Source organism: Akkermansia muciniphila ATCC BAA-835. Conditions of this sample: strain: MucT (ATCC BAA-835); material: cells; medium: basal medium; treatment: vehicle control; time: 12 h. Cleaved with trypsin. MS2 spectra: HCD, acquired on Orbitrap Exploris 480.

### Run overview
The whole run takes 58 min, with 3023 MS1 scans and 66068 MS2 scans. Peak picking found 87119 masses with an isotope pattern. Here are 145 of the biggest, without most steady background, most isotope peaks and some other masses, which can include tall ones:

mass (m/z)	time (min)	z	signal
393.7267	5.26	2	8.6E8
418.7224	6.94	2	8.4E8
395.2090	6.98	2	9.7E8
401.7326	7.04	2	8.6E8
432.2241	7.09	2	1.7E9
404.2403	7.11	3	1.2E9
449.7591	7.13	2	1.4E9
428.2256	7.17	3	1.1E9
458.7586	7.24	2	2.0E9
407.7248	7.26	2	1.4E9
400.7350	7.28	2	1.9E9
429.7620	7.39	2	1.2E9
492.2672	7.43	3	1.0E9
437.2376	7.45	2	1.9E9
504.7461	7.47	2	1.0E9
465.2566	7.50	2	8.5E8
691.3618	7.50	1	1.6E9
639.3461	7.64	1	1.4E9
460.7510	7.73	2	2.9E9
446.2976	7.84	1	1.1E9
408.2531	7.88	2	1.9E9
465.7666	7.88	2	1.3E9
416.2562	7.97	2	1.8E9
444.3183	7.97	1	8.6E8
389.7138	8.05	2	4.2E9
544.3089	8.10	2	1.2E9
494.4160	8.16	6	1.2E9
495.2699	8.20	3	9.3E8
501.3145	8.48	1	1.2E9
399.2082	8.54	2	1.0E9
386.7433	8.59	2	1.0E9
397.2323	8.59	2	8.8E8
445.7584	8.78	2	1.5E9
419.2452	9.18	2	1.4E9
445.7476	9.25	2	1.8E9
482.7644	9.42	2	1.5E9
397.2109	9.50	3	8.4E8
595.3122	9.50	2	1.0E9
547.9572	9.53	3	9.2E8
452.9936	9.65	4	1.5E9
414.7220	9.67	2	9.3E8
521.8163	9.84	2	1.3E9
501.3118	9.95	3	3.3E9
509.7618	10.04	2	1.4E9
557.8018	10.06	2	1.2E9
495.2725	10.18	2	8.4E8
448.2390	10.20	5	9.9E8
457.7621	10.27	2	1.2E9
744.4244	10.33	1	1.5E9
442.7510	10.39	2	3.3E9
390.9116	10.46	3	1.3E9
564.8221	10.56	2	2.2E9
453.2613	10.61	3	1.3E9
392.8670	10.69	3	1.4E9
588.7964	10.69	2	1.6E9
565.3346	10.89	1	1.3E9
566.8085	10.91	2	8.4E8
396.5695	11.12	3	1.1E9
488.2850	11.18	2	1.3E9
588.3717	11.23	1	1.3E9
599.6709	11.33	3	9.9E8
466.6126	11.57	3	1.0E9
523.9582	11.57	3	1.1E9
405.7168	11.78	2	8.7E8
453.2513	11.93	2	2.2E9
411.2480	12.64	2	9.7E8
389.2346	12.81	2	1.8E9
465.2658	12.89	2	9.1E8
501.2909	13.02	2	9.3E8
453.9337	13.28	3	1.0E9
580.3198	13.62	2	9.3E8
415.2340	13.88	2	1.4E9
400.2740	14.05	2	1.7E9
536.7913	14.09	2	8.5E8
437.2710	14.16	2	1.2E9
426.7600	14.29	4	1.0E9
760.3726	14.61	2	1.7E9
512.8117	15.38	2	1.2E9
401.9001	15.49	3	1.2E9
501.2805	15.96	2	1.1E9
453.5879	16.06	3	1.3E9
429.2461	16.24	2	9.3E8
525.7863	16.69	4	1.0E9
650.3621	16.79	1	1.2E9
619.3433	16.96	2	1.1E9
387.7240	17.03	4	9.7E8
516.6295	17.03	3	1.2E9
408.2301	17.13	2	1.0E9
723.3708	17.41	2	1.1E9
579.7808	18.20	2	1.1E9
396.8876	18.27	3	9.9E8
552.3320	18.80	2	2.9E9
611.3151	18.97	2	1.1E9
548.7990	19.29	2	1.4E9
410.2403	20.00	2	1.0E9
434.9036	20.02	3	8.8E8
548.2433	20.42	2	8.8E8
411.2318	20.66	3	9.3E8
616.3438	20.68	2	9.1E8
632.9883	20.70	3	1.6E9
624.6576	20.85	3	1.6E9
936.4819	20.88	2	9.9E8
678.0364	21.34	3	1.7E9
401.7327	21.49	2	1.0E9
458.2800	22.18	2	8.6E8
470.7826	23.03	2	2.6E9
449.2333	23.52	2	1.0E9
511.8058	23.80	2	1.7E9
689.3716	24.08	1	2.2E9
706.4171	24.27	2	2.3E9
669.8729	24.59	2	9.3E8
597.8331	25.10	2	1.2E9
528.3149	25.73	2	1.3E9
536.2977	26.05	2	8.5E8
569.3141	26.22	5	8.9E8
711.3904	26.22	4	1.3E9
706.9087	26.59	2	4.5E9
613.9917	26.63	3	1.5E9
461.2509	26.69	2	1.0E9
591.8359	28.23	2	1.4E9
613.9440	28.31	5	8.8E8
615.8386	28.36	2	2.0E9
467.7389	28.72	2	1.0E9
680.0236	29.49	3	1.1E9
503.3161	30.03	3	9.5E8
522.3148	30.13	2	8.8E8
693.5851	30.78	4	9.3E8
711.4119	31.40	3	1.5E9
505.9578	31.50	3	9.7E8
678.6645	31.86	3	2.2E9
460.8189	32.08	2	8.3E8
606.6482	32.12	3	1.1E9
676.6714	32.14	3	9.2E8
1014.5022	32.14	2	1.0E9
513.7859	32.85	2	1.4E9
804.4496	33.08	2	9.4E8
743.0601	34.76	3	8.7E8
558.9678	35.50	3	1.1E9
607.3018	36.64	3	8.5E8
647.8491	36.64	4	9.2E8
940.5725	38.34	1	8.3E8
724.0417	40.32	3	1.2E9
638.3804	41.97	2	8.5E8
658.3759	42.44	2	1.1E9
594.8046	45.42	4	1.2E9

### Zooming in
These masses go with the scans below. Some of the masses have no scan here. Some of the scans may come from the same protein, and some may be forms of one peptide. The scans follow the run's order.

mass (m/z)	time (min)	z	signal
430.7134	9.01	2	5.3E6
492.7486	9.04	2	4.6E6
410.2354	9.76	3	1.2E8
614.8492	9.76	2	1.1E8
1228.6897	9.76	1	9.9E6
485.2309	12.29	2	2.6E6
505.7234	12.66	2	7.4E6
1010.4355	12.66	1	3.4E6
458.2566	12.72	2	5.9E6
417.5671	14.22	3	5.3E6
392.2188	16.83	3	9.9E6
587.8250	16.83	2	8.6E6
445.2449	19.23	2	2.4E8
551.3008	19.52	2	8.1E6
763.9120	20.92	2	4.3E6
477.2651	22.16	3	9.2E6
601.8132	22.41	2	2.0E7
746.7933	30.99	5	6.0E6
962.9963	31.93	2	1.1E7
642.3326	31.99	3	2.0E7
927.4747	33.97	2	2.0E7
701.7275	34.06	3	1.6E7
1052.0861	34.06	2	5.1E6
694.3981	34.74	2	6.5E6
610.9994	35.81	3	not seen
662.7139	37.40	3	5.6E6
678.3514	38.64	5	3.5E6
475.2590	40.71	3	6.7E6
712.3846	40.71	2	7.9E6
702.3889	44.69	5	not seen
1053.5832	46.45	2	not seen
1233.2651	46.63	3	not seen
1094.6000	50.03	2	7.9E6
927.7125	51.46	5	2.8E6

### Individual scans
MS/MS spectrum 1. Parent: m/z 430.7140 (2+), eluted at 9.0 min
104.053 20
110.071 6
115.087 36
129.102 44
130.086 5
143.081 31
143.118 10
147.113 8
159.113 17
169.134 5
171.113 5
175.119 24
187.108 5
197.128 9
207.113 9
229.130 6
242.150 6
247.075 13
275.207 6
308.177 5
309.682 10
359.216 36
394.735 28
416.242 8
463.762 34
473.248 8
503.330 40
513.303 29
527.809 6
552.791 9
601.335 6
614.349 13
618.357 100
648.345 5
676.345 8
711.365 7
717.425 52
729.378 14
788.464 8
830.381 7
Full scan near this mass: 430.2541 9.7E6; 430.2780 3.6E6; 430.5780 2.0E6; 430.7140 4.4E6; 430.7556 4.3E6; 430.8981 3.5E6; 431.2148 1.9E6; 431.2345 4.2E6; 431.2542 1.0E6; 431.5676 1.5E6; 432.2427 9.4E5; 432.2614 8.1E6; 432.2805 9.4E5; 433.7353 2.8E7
Sequences that fit:
1. MDTPPTAK (99%)
Source protein: Nudix hydrolase domain-containing protein (Amuc_0467, B2UNT5)
Annotated peaks: immonium M 104.053, y1-H2O 129.102, y1-NH3 130.086, y1 147.113, b2 247.075, y5 513.303, y6 614.349, y7-H2O 711.365, y7 729.378

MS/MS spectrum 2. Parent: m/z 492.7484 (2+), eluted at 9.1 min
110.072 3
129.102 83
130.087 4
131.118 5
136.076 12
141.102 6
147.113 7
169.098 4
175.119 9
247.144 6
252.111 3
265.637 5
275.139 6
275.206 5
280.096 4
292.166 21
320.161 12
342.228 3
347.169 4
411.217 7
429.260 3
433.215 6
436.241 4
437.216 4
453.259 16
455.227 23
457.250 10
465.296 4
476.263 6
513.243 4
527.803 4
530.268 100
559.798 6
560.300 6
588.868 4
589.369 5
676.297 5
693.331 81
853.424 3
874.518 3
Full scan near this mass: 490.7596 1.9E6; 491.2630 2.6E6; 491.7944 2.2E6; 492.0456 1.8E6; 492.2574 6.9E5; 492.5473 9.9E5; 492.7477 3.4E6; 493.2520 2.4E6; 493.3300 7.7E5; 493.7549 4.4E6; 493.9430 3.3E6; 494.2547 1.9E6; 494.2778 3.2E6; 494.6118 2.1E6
Sequences that fit:
1. YKYPSGNR (99%)
Source protein: Nudix hydrolase domain-containing protein (Amuc_0467, B2UNT5)
Annotated peaks: immonium Y 136.076, y1 175.119, y5++ 265.637, b2-NH3 275.139, b2 292.166, b5++ 320.161, y6++ 347.169, y7++ 411.217, y4 433.215, b3-H2O 437.216, b3 455.227, y5-NH3 513.243, y5 530.268, y6 693.331

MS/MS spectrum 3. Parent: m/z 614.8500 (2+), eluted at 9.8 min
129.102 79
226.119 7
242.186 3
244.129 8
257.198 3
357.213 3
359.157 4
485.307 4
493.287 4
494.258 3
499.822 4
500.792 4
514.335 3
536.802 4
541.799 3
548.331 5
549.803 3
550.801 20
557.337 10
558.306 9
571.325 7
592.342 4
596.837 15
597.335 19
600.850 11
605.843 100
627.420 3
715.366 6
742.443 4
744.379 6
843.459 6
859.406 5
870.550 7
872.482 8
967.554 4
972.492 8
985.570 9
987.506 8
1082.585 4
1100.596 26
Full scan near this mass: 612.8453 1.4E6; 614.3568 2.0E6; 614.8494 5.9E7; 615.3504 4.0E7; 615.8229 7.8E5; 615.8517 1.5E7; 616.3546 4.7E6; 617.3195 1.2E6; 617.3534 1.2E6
Sequences that fit:
1. KIKSRGSGHMK (90%)
Source protein: Uncharacterized protein (Amuc_0150, B2ULV0)
Annotated peaks: y1-H2O 129.102, b2 242.186, y9++ 494.258, b10++ 541.799, y10++ 550.801, parent-H2O++ 605.843, y8 859.406, y9 987.506, b10 1082.585, y10 1100.596

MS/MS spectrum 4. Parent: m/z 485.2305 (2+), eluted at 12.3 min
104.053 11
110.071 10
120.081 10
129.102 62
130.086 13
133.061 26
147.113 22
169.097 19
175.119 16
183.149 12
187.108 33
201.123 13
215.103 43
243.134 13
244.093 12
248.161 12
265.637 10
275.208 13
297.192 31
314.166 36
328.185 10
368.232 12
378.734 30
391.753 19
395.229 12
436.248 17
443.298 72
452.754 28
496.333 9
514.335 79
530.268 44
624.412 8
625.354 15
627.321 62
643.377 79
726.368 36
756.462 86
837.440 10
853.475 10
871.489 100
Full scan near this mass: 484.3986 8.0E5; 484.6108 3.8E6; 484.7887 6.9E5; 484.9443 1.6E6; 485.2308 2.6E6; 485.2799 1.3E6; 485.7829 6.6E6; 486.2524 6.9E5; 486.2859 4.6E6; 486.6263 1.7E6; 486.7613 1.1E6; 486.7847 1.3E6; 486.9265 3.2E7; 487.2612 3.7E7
Sequences that fit:
1. DQTTEFTK (90%)
Source protein: Beta-glucanase (Amuc_0698, B2UQ00)
Annotated peaks: immonium F 120.081, y1-H2O 129.102, y1-NH3 130.086, y1 147.113, b2 244.093, y2 248.161, y3 395.229, y6 726.368

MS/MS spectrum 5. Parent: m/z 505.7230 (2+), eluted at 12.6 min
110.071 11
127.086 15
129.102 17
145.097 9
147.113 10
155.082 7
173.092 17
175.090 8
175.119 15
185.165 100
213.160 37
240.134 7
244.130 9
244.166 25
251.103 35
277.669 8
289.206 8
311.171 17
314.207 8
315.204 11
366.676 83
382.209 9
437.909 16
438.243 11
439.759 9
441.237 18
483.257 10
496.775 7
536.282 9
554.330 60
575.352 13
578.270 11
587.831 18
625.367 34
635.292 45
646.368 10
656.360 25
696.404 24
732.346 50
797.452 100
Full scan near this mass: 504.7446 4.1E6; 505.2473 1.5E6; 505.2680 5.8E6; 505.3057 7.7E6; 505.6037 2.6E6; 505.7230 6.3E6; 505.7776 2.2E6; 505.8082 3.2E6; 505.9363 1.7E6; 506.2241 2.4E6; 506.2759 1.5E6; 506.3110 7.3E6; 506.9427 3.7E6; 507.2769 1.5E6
Sequences that fit:
1. DYPGGQMSR (99%)
Source protein: Beta-glucanase (Amuc_0698, B2UQ00)
Annotated peaks: y1 175.119, a2 251.103, y7++ 366.676, y5 578.270, y6 635.292, y7 732.346
Likely co-fragmented peptide: LVTAAPAAAPK (2+, m/z 505.31): y1 147.113, b2 213.160, y2 244.166, b3 314.207, y3 315.204, y6 554.330, y7 625.367, y8 696.404, y9 797.452

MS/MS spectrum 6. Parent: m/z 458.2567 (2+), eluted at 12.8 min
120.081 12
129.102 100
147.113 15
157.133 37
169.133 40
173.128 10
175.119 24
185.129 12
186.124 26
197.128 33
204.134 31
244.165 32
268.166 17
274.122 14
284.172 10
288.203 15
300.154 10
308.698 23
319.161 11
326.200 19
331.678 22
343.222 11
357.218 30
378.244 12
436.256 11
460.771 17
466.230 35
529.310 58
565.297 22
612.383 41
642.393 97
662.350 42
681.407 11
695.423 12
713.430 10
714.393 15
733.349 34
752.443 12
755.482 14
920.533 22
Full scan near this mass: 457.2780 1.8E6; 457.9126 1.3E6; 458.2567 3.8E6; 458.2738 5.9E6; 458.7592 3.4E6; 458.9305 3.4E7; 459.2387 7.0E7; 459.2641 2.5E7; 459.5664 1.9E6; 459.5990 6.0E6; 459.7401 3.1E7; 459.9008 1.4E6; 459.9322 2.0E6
Sequences that fit:
1. GCILERPK (99%)
Source protein: Beta-glucanase (Amuc_0698, B2UQ00)
Annotated peaks: y1-H2O 129.102, y1 147.113, y2 244.165, b3 274.122, y6++ 378.244, y4 529.310, y5 642.393, y6 755.482
Likely co-fragmented peptide: VIRDKTPVFDGK (3+, m/z 458.93): y2 204.134, y3 319.161, y4 466.230, y5 565.297, b5 612.383, y6 662.350, b6 713.430

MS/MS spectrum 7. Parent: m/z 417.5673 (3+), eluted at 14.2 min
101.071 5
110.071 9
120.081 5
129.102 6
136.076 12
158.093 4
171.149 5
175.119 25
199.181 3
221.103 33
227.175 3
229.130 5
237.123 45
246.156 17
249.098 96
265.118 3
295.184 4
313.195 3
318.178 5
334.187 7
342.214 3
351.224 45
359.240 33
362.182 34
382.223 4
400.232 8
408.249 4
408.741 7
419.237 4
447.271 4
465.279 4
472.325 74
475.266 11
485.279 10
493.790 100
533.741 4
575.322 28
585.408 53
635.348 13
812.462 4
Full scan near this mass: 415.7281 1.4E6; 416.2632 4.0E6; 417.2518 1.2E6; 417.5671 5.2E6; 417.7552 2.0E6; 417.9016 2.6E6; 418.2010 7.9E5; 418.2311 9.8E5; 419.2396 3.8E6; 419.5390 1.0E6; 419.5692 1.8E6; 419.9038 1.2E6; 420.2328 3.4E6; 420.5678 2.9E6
Sequences that fit:
1. TYGLDKRLER (99%)
Source protein: Carbamoyltransferase (Amuc_1399, B2UKV0)
Annotated peaks: immonium Y 136.076, y1-NH3 158.093, y1 175.119, a2 237.123, b2 265.118, y5++ 351.224, DKR internal 400.232, y6++ 408.741, y7++ 465.279, y8-NH3++ 485.279, y8++ 493.790, y9++ 575.322

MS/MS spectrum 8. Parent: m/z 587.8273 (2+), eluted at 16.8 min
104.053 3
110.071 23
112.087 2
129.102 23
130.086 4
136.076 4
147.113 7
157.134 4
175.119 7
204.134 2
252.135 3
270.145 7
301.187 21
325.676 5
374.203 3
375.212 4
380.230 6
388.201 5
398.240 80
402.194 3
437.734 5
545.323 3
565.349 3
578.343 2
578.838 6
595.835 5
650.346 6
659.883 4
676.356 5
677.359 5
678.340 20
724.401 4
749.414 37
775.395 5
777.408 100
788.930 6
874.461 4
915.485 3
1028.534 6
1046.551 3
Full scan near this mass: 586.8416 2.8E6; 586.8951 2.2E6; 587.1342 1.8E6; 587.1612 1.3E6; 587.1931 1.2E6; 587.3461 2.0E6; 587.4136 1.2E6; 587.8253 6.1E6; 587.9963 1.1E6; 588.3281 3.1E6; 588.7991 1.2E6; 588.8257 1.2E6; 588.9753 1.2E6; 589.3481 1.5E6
Sequences that fit:
1. MNRYLVPPGK (99%)
Source protein: Nudix hydrolase domain-containing protein (Amuc_0467, B2UNT5)
Annotated peaks: immonium M 104.053, immonium R-NH3 112.087, y1-H2O 129.102, y1-NH3 130.086, immonium Y 136.076, y1 147.113, y2 204.134, PPG internal 252.135, y3 301.187, y4-H2O 380.230, y4 398.240, b3 402.194, b7++ 437.734, a5 650.346, b5 678.340, a6 749.414, b6 777.408, b7 874.461, b9 1028.534

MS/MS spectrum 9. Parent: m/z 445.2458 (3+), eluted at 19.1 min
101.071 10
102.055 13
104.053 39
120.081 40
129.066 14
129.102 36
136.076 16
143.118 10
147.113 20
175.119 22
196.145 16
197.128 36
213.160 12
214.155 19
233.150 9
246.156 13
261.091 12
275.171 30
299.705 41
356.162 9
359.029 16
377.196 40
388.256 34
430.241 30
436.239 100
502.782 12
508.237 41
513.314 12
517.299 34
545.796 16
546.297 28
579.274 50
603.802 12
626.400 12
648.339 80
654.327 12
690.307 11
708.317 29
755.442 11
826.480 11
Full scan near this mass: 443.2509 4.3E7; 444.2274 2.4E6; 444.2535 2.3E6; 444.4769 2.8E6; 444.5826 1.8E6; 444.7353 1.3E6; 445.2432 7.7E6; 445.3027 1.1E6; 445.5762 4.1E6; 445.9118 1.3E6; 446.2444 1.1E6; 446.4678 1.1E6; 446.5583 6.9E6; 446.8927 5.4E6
Sequences that fit:
1. KREVLEAMMAR (90%)
Source protein: Carbamoyltransferase (Amuc_1399, B2UKV0)
Annotated peaks: immonium E 102.055, immonium M 104.053, y1 175.119, y2 246.156, y3 377.196, y4 508.237, b4 513.314, y5 579.274, b5 626.400, y6-H2O 690.307, y6 708.317, b6 755.442, b7 826.480

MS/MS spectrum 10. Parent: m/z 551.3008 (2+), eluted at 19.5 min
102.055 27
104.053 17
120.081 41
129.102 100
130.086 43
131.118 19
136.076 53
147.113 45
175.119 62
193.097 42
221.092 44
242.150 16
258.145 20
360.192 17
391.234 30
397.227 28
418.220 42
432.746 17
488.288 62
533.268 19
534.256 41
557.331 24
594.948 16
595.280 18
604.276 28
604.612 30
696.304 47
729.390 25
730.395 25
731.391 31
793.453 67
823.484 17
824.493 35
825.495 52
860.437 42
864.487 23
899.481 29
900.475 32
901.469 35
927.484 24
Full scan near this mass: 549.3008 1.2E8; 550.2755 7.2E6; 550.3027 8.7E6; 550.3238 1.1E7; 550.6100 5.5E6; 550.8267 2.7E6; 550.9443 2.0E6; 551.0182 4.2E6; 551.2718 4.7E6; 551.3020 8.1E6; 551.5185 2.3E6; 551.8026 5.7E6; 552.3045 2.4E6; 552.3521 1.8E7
Sequences that fit:
1. GYAPRPVWR (40%)
Source protein: Carbamoyltransferase (Amuc_1399, B2UKV0), if the peptide is right
Annotated peaks: immonium Y 136.076, y1 175.119, a2 193.097, b2 221.092, y6-NH3++ 397.227, y7-NH3++ 432.746, y6-NH3 793.453, y7-NH3 864.487, b8 927.484

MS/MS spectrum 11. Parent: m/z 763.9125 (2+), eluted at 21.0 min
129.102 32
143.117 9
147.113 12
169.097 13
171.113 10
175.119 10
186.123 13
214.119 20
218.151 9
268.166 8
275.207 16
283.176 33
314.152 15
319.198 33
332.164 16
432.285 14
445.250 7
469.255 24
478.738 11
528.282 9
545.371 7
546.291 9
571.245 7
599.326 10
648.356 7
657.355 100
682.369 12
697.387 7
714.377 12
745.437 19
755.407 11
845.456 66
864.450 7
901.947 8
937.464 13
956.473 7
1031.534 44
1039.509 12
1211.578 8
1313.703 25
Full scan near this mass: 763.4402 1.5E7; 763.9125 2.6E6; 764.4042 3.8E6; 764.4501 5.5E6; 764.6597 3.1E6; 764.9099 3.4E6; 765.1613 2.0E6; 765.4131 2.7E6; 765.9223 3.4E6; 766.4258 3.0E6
Sequences that fit:
1. VNPGKWPLNMDKK (80%)
2. VNPGKWPMNLDKK (20%)
The fragments do not clearly separate these candidates.
Source protein: Beta-glucanase (Amuc_0698, B2UQ00), if the peptide is right
Annotated peaks, taking the likeliest candidate: y1-H2O 129.102, y1 147.113, a2 186.123, b2 214.119, y2 275.207, a3 283.176, PGKW internal 469.255, y11-H2O++ 648.356, y11++ 657.355, b6 682.369, y12++ 714.377, y7 845.456, y8 1031.534, y11 1313.703

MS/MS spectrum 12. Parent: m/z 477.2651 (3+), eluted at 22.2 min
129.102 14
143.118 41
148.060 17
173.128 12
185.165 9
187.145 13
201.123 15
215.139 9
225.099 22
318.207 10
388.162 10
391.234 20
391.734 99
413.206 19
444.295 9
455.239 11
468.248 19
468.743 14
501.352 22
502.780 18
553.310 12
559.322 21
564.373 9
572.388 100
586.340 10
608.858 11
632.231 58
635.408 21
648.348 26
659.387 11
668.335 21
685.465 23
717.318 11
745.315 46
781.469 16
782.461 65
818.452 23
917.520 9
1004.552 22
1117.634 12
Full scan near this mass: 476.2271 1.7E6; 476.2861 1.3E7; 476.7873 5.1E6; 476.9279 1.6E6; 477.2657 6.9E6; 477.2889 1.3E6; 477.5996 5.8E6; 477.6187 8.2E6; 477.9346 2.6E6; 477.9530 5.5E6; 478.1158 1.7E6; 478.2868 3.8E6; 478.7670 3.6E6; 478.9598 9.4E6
Sequences that fit:
1. SHYEDIIAVRVK (99%)
Source protein: Nudix hydrolase domain-containing protein (Amuc_0467, B2UNT5)
Annotated peaks: y1-H2O 129.102, b2 225.099, b3 388.162, y4 501.352, y5 572.388, b5 632.231, a6 717.318, b6 745.315
Likely co-fragmented peptide: ITVLSVGDGKWKK (3+, m/z 477.62): b2 215.139, y7 818.452, y8 917.520, y9 1004.552, y10 1117.634

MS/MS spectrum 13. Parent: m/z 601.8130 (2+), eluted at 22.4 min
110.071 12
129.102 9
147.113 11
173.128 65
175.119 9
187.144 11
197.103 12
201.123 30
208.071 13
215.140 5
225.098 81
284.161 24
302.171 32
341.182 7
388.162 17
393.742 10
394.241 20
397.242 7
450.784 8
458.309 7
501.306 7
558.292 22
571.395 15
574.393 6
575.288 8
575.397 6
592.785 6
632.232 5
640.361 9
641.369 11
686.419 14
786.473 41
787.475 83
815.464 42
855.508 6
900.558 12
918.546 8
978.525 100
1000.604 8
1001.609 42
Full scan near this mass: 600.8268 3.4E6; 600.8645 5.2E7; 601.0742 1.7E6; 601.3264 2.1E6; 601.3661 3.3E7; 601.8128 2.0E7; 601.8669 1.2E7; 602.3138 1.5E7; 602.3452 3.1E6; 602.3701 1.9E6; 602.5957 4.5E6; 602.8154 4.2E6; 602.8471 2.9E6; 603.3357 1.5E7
Relative to scan 12, the neutral mass is about 227.16 Da lighter. Recurring here: that scan's b2, b3 and b5.
Sequences that fit:
1. SHYEDIIAVR (99%)
Source protein: Nudix hydrolase domain-containing protein (Amuc_0467, B2UNT5)
Annotated peaks: immonium H 110.071, y1 175.119, a2 197.103, b2 225.098, b3 388.162, y4 458.309, y9++ 558.292, y5 571.395, b5 632.232, y6 686.419, y7 815.464, y8 978.525
Likely co-fragmented peptide: SITLPDKVTVK (2+, m/z 600.86): y1 147.113, b2 201.123, b3 302.171, y5 574.393, y7 786.473, y9 1000.604

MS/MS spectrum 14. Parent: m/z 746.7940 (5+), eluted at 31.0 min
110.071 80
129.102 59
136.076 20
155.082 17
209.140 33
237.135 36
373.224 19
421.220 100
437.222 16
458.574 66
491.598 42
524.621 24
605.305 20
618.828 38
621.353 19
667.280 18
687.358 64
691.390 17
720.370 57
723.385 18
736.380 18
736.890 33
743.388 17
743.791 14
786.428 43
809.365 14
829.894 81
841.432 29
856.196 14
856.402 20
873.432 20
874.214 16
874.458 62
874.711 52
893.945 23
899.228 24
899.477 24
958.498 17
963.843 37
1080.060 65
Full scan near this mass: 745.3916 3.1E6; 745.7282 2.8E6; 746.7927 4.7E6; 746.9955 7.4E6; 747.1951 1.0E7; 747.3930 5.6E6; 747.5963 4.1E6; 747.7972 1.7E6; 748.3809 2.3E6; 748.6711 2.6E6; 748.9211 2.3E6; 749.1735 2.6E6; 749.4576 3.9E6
Sequences that fit:
1. HVFSRVDPQGLHVVPFKKPTTEELDHDFLWR (90%)
Source protein: Nudix hydrolase domain-containing protein (Amuc_0467, B2UNT5)
Annotated peaks: immonium H 110.071, a2 209.140, b2 237.135, PFK internal 373.224, b7++ 421.220, y6++ 437.222, b12+++ 458.574, b13+++ 491.598, b14+++ 524.621, b11++ 618.828, y4 621.353, b12++ 687.358, b18+++ 691.390, y17+++ 720.370, y5 736.380, b13++ 736.890, parent-NH3^5 743.388, b14++ 786.428, y13++ 829.894, b7 841.432, y6 873.432, y14++ 893.945, b16-H2O++ 899.477, y24+++ 963.843, y17++ 1080.060

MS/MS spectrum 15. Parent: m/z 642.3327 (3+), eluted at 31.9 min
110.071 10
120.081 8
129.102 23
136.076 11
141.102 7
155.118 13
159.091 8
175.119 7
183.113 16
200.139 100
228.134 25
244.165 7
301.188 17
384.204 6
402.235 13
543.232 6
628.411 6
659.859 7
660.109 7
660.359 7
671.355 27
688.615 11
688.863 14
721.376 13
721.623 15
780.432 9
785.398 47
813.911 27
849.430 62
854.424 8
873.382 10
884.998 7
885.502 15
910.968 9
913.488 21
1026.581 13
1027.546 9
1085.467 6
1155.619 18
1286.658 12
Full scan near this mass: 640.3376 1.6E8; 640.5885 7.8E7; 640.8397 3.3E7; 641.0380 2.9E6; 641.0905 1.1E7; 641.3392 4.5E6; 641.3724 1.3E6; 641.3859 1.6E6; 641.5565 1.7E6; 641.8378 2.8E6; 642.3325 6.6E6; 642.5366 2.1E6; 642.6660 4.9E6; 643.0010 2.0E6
Sequences that fit:
1. NIAGPWMELKNPC[Propionamide]VGPK (70%)
Source protein: Beta-glucanase (Amuc_0698, B2UQ00), if the peptide is right
Annotated peaks: y1-H2O 129.102, immonium W 159.091, a2 200.139, b2 228.134, y2 244.165, y3 301.188, y6 671.355, y7 785.398, y14++ 813.911, y15++ 849.430, y8 913.488, y9 1026.581, y10 1155.619, y11 1286.658

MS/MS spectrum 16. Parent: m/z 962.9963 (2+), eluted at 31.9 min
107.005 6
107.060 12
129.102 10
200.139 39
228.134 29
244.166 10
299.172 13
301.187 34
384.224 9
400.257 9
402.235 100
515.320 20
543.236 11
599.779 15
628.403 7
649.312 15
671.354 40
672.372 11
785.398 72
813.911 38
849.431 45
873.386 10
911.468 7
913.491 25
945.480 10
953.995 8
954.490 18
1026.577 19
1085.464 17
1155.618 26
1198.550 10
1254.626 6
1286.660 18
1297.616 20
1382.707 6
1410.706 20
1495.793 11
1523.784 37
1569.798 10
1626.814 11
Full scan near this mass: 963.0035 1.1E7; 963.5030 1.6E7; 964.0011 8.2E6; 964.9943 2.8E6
Sequences that fit:
1. NIAGPWMELKNPC[Propionamide]VGPK (75%)
Source protein: Beta-glucanase (Amuc_0698, B2UQ00), if the peptide is right
Annotated peaks: y1-H2O 129.102, a2 200.139, b2 228.134, y2 244.166, b3 299.172, y3 301.187, y4 400.257, y6 671.354, y7 785.398, y14++ 813.911, y15++ 849.431, y8 913.491, parent-H2O++ 953.995, parent-H2O++ M+1 954.490, y9 1026.577, y10 1155.618, b11 1254.626, y11 1286.660, y13 1569.798, y14 1626.814

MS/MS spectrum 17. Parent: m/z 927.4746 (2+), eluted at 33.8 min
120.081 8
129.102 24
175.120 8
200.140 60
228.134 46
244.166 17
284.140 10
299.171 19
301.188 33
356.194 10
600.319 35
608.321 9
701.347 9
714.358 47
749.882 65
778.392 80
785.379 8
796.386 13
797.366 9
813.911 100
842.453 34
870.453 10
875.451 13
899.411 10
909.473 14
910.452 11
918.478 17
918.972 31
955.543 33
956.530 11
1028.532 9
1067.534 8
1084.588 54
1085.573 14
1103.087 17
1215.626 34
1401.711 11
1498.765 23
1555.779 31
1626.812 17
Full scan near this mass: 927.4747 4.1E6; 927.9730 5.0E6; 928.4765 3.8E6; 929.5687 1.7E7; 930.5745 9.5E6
Sequences that fit:
1. NIAGPWMELKNPCVGPK (99%)
Source protein: Beta-glucanase (Amuc_0698, B2UQ00)
Annotated peaks: y1-H2O 129.102, a2 200.140, b2 228.134, y2 244.166, PW internal 284.140, b3 299.171, y3 301.188, b4 356.194, y6 600.319, y11++ 608.321, y7 714.358, y13++ 749.882, y14++ 778.392, y15++ 813.911, y8 842.453, y16++ 870.453, b8 899.411, parent-H2O++ 918.478, parent-NH3++ 918.972, y9 955.543, y10 1084.588, y11 1215.626, y12 1401.711, y13 1498.765, y14 1555.779, y15 1626.812

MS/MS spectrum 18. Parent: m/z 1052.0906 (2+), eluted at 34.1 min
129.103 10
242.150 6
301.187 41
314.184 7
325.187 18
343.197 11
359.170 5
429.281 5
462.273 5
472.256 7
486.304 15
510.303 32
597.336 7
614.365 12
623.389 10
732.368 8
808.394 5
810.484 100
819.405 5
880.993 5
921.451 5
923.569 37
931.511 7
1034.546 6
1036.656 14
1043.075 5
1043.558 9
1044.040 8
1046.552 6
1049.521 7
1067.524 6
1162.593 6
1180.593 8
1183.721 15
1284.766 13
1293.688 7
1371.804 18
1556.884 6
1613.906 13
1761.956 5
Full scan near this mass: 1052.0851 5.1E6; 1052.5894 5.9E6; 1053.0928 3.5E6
Sequences that fit:
1. AGITFGGQSTFILPVQGKPGK (99%)
Source protein: Beta-glucanase (Amuc_0698, B2UQ00)
Annotated peaks: y1-H2O 129.103, b3 242.150, y3 301.187, QGK internal 314.184, b4-H2O 325.187, b4 343.197, y4 429.281, b5-H2O 472.256, y5 486.304, PVQGK internal 510.303, y6-NH3 597.336, y6 614.365, b8 732.368, y8 810.484, b9 819.405, y17++ 880.993, y9 923.569, y18++ 931.511, y10 1036.656, parent-H2O++ 1043.075, b11 1067.524, b12-H2O 1162.593, b12 1180.593, y11 1183.721, y12 1284.766, b13 1293.688, y13 1371.804, y15 1556.884, y16 1613.906

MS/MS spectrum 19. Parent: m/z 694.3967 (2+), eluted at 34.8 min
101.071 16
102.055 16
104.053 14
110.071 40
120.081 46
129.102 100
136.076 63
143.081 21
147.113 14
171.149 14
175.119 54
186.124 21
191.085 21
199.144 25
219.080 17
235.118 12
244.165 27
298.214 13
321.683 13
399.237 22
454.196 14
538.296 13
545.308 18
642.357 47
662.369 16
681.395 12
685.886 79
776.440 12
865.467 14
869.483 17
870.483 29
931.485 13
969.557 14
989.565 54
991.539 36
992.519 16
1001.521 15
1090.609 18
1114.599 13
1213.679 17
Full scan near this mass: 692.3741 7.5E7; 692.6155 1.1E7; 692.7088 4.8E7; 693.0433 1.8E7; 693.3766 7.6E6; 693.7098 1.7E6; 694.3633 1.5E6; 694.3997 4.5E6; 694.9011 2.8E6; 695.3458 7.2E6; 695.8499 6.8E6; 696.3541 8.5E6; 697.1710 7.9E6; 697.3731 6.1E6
Sequences that fit:
1. RLEPAFVGMLVR (90%)
Source protein: Uncharacterized protein (Amuc_0150, B2ULV0)
Annotated peaks: immonium E 102.055, immonium M 104.053, immonium F 120.081, y1 175.119, b3 399.237, parent-NH3++ 685.886, b8 870.483, y9 989.565, b9 1001.521, b10 1114.599, b11 1213.679

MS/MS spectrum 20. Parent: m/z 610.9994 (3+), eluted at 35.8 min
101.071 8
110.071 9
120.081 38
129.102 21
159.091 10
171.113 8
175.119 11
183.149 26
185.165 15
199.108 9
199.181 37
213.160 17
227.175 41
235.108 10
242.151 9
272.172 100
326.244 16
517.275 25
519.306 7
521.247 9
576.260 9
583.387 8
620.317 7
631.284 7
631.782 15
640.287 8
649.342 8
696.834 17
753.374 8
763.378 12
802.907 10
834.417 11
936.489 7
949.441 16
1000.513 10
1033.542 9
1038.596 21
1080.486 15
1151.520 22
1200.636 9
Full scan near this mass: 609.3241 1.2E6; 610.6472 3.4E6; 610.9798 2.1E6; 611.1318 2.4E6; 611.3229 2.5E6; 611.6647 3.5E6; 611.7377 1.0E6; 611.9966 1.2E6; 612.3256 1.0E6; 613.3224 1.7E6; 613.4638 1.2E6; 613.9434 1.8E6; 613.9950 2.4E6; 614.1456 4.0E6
Sequences that fit:
1. ILVILQAMDAGGKDGCVK (99%)
Source protein: Nudix hydrolase domain-containing protein (Amuc_0467, B2UNT5)
Annotated peaks: immonium Q 101.071, y1-H2O 129.102, a2 199.181, b2 227.175, b3 326.244, y5 521.247, y12++ 576.260, y13-H2O++ 631.284, y13-NH3++ 631.782, y13++ 640.287, y6 649.342, y14++ 696.834, y15++ 753.374, y8 763.378, y16++ 802.907, y9 834.417, y10 949.441, y11 1080.486, y12 1151.520

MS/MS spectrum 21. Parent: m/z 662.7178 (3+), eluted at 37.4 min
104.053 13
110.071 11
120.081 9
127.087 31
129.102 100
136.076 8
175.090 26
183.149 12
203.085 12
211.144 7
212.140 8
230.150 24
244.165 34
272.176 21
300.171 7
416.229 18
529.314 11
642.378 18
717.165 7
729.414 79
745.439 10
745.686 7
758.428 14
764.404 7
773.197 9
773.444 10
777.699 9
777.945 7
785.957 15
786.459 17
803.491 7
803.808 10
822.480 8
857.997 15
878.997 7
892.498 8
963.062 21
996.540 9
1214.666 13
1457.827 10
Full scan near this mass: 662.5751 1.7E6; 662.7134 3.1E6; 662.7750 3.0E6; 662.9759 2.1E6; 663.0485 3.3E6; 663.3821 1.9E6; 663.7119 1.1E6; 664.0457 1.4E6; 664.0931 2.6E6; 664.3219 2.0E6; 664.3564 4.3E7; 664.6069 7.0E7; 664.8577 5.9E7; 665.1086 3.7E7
Sequences that fit:
1. TKWIPLQNLKLEMFPK (70%)
2. TKWIPLQNIKLEMFPK (20%)
The sequence fits with Ile and with Leu.
Source protein: Nudix hydrolase domain-containing protein (Amuc_0467, B2UNT5)
Annotated peaks, taking the likeliest candidate: immonium M 104.053, immonium F 120.081, y1-H2O 129.102, b2-H2O 212.140, b2 230.150, y2 244.165, b3 416.229, b4 529.314, y12++ 729.414, y6 764.404, y13++ 785.957, y13++ M+1 786.459, y14++ 878.997, y7 892.498, y12 1457.827

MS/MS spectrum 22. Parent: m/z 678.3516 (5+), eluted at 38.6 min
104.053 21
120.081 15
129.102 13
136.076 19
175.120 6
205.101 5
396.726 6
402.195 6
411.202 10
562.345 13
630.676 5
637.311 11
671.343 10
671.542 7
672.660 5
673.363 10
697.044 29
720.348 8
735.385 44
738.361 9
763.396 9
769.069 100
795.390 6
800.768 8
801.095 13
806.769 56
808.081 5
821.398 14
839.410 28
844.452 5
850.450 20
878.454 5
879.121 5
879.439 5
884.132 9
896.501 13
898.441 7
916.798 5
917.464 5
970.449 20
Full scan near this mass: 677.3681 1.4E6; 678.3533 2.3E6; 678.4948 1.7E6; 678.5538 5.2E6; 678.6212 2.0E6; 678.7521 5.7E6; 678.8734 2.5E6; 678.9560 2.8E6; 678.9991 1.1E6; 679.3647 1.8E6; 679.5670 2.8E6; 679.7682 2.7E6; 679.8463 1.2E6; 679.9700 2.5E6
Sequences that fit: none found

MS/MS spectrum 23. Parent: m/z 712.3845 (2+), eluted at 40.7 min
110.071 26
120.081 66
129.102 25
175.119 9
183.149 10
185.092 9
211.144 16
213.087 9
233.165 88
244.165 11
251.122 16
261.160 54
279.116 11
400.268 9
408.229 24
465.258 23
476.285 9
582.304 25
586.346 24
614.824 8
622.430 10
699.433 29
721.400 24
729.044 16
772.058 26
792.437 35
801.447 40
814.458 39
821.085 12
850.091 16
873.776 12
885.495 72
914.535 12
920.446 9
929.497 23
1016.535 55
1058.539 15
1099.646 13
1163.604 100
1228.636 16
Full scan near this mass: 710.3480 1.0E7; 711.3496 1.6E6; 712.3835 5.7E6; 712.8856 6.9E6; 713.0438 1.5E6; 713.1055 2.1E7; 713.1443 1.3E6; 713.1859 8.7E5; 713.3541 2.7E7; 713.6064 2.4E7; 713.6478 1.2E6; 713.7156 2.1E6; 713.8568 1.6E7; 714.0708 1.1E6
Sequences that fit:
1. FIFMADIWRPK (99%)
Source protein: Beta-glucanase (Amuc_0698, B2UQ00)
Annotated peaks: immonium F 120.081, y1-H2O 129.102, a2 233.165, y2 244.165, FM-CO internal 251.122, b2 261.160, FM internal 279.116, y3 400.268, b3 408.229, y9++ 582.304, y4 586.346, y5 699.433, y6 814.458, y7 885.495, y8 1016.535, y9 1163.604
Likely co-fragmented peptide: ETASFEALRPSSDMVGLEHAFNLATR (4+, m/z 713.11): y1 175.119, y6 721.400, y7 792.437, y8 929.497, y9 1058.539, y11 1228.636

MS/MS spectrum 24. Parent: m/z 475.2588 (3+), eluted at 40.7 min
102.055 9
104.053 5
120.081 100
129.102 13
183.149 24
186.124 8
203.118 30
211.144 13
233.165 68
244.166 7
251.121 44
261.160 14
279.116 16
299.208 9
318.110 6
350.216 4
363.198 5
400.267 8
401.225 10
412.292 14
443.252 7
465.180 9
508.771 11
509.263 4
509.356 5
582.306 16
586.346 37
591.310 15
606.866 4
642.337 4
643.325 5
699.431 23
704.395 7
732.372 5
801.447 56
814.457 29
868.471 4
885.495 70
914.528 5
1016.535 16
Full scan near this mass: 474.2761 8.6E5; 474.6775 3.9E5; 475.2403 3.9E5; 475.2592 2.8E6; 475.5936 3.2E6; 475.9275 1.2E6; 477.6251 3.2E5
Same neutral mass as scan 23, at another charge and at about the same time. Shared peaks include that scan's y2, y3, y4, y5, y6, y7, y8 and y9++.
Sequences that fit:
1. FIFMADIWRPK (99%)
Source protein: Beta-glucanase (Amuc_0698, B2UQ00)
Annotated peaks: immonium M 104.053, immonium F 120.081, y1-H2O 129.102, a2 233.165, y2 244.166, FM-CO internal 251.121, b2 261.160, FM internal 279.116, MAD internal 318.110, y5++ 350.216, y3 400.267, y7++ 443.252, FMAD internal 465.180, y8++ 508.771, y9++ 582.306, y4 586.346, y5 699.431, y6 814.457, y7-NH3 868.471, y7 885.495, y8 1016.535

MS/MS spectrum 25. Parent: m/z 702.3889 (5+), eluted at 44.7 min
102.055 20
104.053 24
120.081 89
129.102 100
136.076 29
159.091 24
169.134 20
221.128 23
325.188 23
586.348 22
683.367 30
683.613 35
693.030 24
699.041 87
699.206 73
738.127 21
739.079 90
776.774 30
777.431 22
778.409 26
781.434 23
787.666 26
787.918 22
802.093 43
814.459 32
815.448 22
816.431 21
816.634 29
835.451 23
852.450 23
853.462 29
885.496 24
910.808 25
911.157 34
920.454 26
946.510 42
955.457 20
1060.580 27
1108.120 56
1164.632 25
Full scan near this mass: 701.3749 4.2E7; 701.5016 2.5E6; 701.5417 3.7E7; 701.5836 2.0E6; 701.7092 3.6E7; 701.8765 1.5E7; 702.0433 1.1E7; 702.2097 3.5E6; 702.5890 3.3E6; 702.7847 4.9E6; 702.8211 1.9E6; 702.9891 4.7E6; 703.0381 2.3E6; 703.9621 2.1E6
Relative to scan 24, the neutral mass is about 2084.15 Da heavier. Recurring here: scan 24's y4, y6 and y7.
Sequences that fit:
1. AGITFGGQSTFILPVQGKPGKFIFMADIWRPK (60%)
Source protein: Beta-glucanase (Amuc_0698, B2UQ00), if the peptide is right
Annotated peaks: immonium M 104.053, immonium F 120.081, y1-H2O 129.102, immonium W 159.091, b4-H2O 325.188, y4 586.348, y19+++ 739.079, y20+++ 776.774, y6 814.459, y14++ 853.462, y7 885.496, b10 920.454, y19++ 1108.120, b23-NH3++ 1164.632

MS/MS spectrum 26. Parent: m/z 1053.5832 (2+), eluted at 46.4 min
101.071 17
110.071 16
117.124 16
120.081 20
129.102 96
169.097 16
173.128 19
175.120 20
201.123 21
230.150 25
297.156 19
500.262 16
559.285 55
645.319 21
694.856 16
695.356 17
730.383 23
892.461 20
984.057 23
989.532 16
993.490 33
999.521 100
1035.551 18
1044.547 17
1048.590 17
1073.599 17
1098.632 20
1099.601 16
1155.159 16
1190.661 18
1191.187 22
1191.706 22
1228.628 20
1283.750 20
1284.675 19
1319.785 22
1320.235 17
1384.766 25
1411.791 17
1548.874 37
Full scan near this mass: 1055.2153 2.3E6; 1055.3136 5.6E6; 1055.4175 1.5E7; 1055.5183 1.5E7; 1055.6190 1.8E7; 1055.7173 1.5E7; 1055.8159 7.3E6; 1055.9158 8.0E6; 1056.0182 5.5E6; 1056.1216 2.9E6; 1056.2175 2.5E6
Sequences that fit: no confident match

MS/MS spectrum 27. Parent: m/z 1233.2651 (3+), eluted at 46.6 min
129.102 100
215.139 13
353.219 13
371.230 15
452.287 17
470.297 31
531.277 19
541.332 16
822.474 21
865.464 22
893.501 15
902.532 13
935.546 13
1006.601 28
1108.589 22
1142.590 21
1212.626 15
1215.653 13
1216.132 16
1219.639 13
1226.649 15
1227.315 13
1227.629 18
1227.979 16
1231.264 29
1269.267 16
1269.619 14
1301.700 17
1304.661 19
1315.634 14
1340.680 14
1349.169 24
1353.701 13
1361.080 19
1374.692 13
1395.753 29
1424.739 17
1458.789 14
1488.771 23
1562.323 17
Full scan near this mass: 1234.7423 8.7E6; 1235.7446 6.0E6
Sequences that fit: not identified

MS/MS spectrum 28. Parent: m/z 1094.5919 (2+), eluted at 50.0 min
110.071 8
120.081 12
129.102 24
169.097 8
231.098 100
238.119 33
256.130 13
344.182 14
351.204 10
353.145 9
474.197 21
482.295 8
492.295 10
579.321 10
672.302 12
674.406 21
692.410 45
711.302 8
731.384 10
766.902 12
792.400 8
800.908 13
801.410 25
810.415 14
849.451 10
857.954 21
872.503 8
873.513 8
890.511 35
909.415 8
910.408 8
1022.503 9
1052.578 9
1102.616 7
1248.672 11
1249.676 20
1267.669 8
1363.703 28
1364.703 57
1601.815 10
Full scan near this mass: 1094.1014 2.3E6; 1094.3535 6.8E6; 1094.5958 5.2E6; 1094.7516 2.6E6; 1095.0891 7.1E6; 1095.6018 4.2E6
Sequences that fit:
1. HLQLSLPTPNFDPASIIIPD (90%)
Source protein: Nudix hydrolase domain-containing protein (Amuc_0467, B2UNT5)
Annotated peaks: immonium H 110.071, immonium F 120.081, PA internal 169.097, y2 231.098, PAS-H2O internal 238.119, PAS internal 256.130, y3 344.182, PNFD internal 474.197, PASII internal 482.295, b4 492.295, b5 579.321, PTPNFD internal 672.302, b6-H2O 674.406, b6 692.410, b15-H2O++ 800.908, b15-NH3++ 801.410, b8-H2O 872.503, b8-H2O M+1 873.513, b8 890.511, b11 1248.672, b12 1363.703

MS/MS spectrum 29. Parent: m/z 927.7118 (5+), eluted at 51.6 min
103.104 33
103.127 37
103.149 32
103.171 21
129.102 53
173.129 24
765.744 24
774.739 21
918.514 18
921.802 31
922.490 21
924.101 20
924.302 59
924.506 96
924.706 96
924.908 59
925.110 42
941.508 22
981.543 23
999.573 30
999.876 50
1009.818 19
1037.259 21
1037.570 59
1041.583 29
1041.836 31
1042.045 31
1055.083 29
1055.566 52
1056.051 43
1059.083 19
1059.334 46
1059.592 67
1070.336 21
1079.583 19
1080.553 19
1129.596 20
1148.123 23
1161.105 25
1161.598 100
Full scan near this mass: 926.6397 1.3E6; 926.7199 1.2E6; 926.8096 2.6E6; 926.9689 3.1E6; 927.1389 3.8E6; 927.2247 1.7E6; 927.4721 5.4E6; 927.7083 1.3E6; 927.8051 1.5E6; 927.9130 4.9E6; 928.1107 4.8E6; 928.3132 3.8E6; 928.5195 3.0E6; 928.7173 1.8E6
Sequences that fit: no reliable match

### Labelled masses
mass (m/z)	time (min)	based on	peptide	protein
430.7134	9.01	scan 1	MDTPPTAK	Nudix hydrolase domain-containing protein (B2UNT5)
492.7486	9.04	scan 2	YKYPSGNR	Nudix hydrolase domain-containing protein (B2UNT5)
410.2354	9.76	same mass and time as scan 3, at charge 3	KIKSRGSGHMK	Uncharacterized protein (B2ULV0)
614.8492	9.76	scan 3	KIKSRGSGHMK	Uncharacterized protein (B2ULV0)
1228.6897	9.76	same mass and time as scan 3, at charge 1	KIKSRGSGHMK	Uncharacterized protein (B2ULV0)
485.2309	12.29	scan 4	DQTTEFTK	Beta-glucanase (B2UQ00)
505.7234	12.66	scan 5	DYPGGQMSR	Beta-glucanase (B2UQ00)
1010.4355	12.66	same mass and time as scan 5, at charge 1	DYPGGQMSR	Beta-glucanase (B2UQ00)
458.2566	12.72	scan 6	GCILERPK	Beta-glucanase (B2UQ00)
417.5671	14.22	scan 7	TYGLDKRLER	Carbamoyltransferase (B2UKV0)
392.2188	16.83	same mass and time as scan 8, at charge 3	MNRYLVPPGK	Nudix hydrolase domain-containing protein (B2UNT5)
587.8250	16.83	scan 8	MNRYLVPPGK	Nudix hydrolase domain-containing protein (B2UNT5)
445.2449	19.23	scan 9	KREVLEAMMAR	Carbamoyltransferase (B2UKV0)
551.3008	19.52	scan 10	GYAPRPVWR (only a guess)	Carbamoyltransferase (B2UKV0), if the peptide is right
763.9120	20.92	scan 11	VNPGKWPLNMDKK (uncertain)	Beta-glucanase (B2UQ00), if the peptide is right
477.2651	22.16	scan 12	SHYEDIIAVRVK	Nudix hydrolase domain-containing protein (B2UNT5)
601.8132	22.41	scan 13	SHYEDIIAVR	Nudix hydrolase domain-containing protein (B2UNT5)
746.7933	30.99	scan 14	HVFSRVDPQGLHVVPFKKPTTEELDHDFLWR	Nudix hydrolase domain-containing protein (B2UNT5)
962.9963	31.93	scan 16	NIAGPWMELKNPC[Propionamide]VGPK (uncertain)	Beta-glucanase (B2UQ00), if the peptide is right
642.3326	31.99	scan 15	NIAGPWMELKNPC[Propionamide]VGPK (uncertain)	Beta-glucanase (B2UQ00), if the peptide is right
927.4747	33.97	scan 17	NIAGPWMELKNPCVGPK	Beta-glucanase (B2UQ00)
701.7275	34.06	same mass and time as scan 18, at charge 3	AGITFGGQSTFILPVQGKPGK	Beta-glucanase (B2UQ00)
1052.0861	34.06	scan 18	AGITFGGQSTFILPVQGKPGK	Beta-glucanase (B2UQ00)
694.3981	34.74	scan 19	RLEPAFVGMLVR	Uncharacterized protein (B2ULV0)
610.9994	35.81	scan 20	ILVILQAMDAGGKDGCVK	Nudix hydrolase domain-containing protein (B2UNT5)
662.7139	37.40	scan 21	TKWIPLQNLKLEMFPK (I or L uncertain)	Nudix hydrolase domain-containing protein (B2UNT5)
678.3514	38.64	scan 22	not assigned	-
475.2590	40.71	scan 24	FIFMADIWRPK	Beta-glucanase (B2UQ00)
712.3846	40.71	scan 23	FIFMADIWRPK	Beta-glucanase (B2UQ00)
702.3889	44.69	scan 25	AGITFGGQSTFILPVQGKPGKFIFMADIWRPK (uncertain)	Beta-glucanase (B2UQ00), if the peptide is right
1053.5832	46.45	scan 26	not assigned	-
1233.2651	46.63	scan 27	not assigned	-
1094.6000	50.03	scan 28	HLQLSLPTPNFDPASIIIPD	Nudix hydrolase domain-containing protein (B2UNT5)
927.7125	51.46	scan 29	not assigned	-

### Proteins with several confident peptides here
- Scans 1, 2, 8, 12, 13, 14, 20, 21 and 28: 9 peptides of Nudix hydrolase domain-containing protein (Amuc_0467, B2UNT5). These scans cover residues 1-8, 80-87, 122-137, 180-189, 237-285, 302-313 and 428-447 of its 447 residues.
- Scans 3 and 19: 2 peptides of Uncharacterized protein (Amuc_0150, B2ULV0). These scans cover residues 269-280 and 332-342 of its 342 residues.
- Scans 4, 5, 6, 17, 18, 23 and 24: 6 peptides of Beta-glucanase (Amuc_0698, B2UQ00). These scans cover residues 111-118, 179-186, 198-206 and 289-337 of its 369 residues. Scans 11, 15, 16 and 25 may belong here too.
- Scans 7 and 9: 2 peptides of Carbamoyltransferase (Amuc_1399, B2UKV0). These scans cover residues 583-592 and 598-608 of its 775 residues. Scan 10 may belong here too.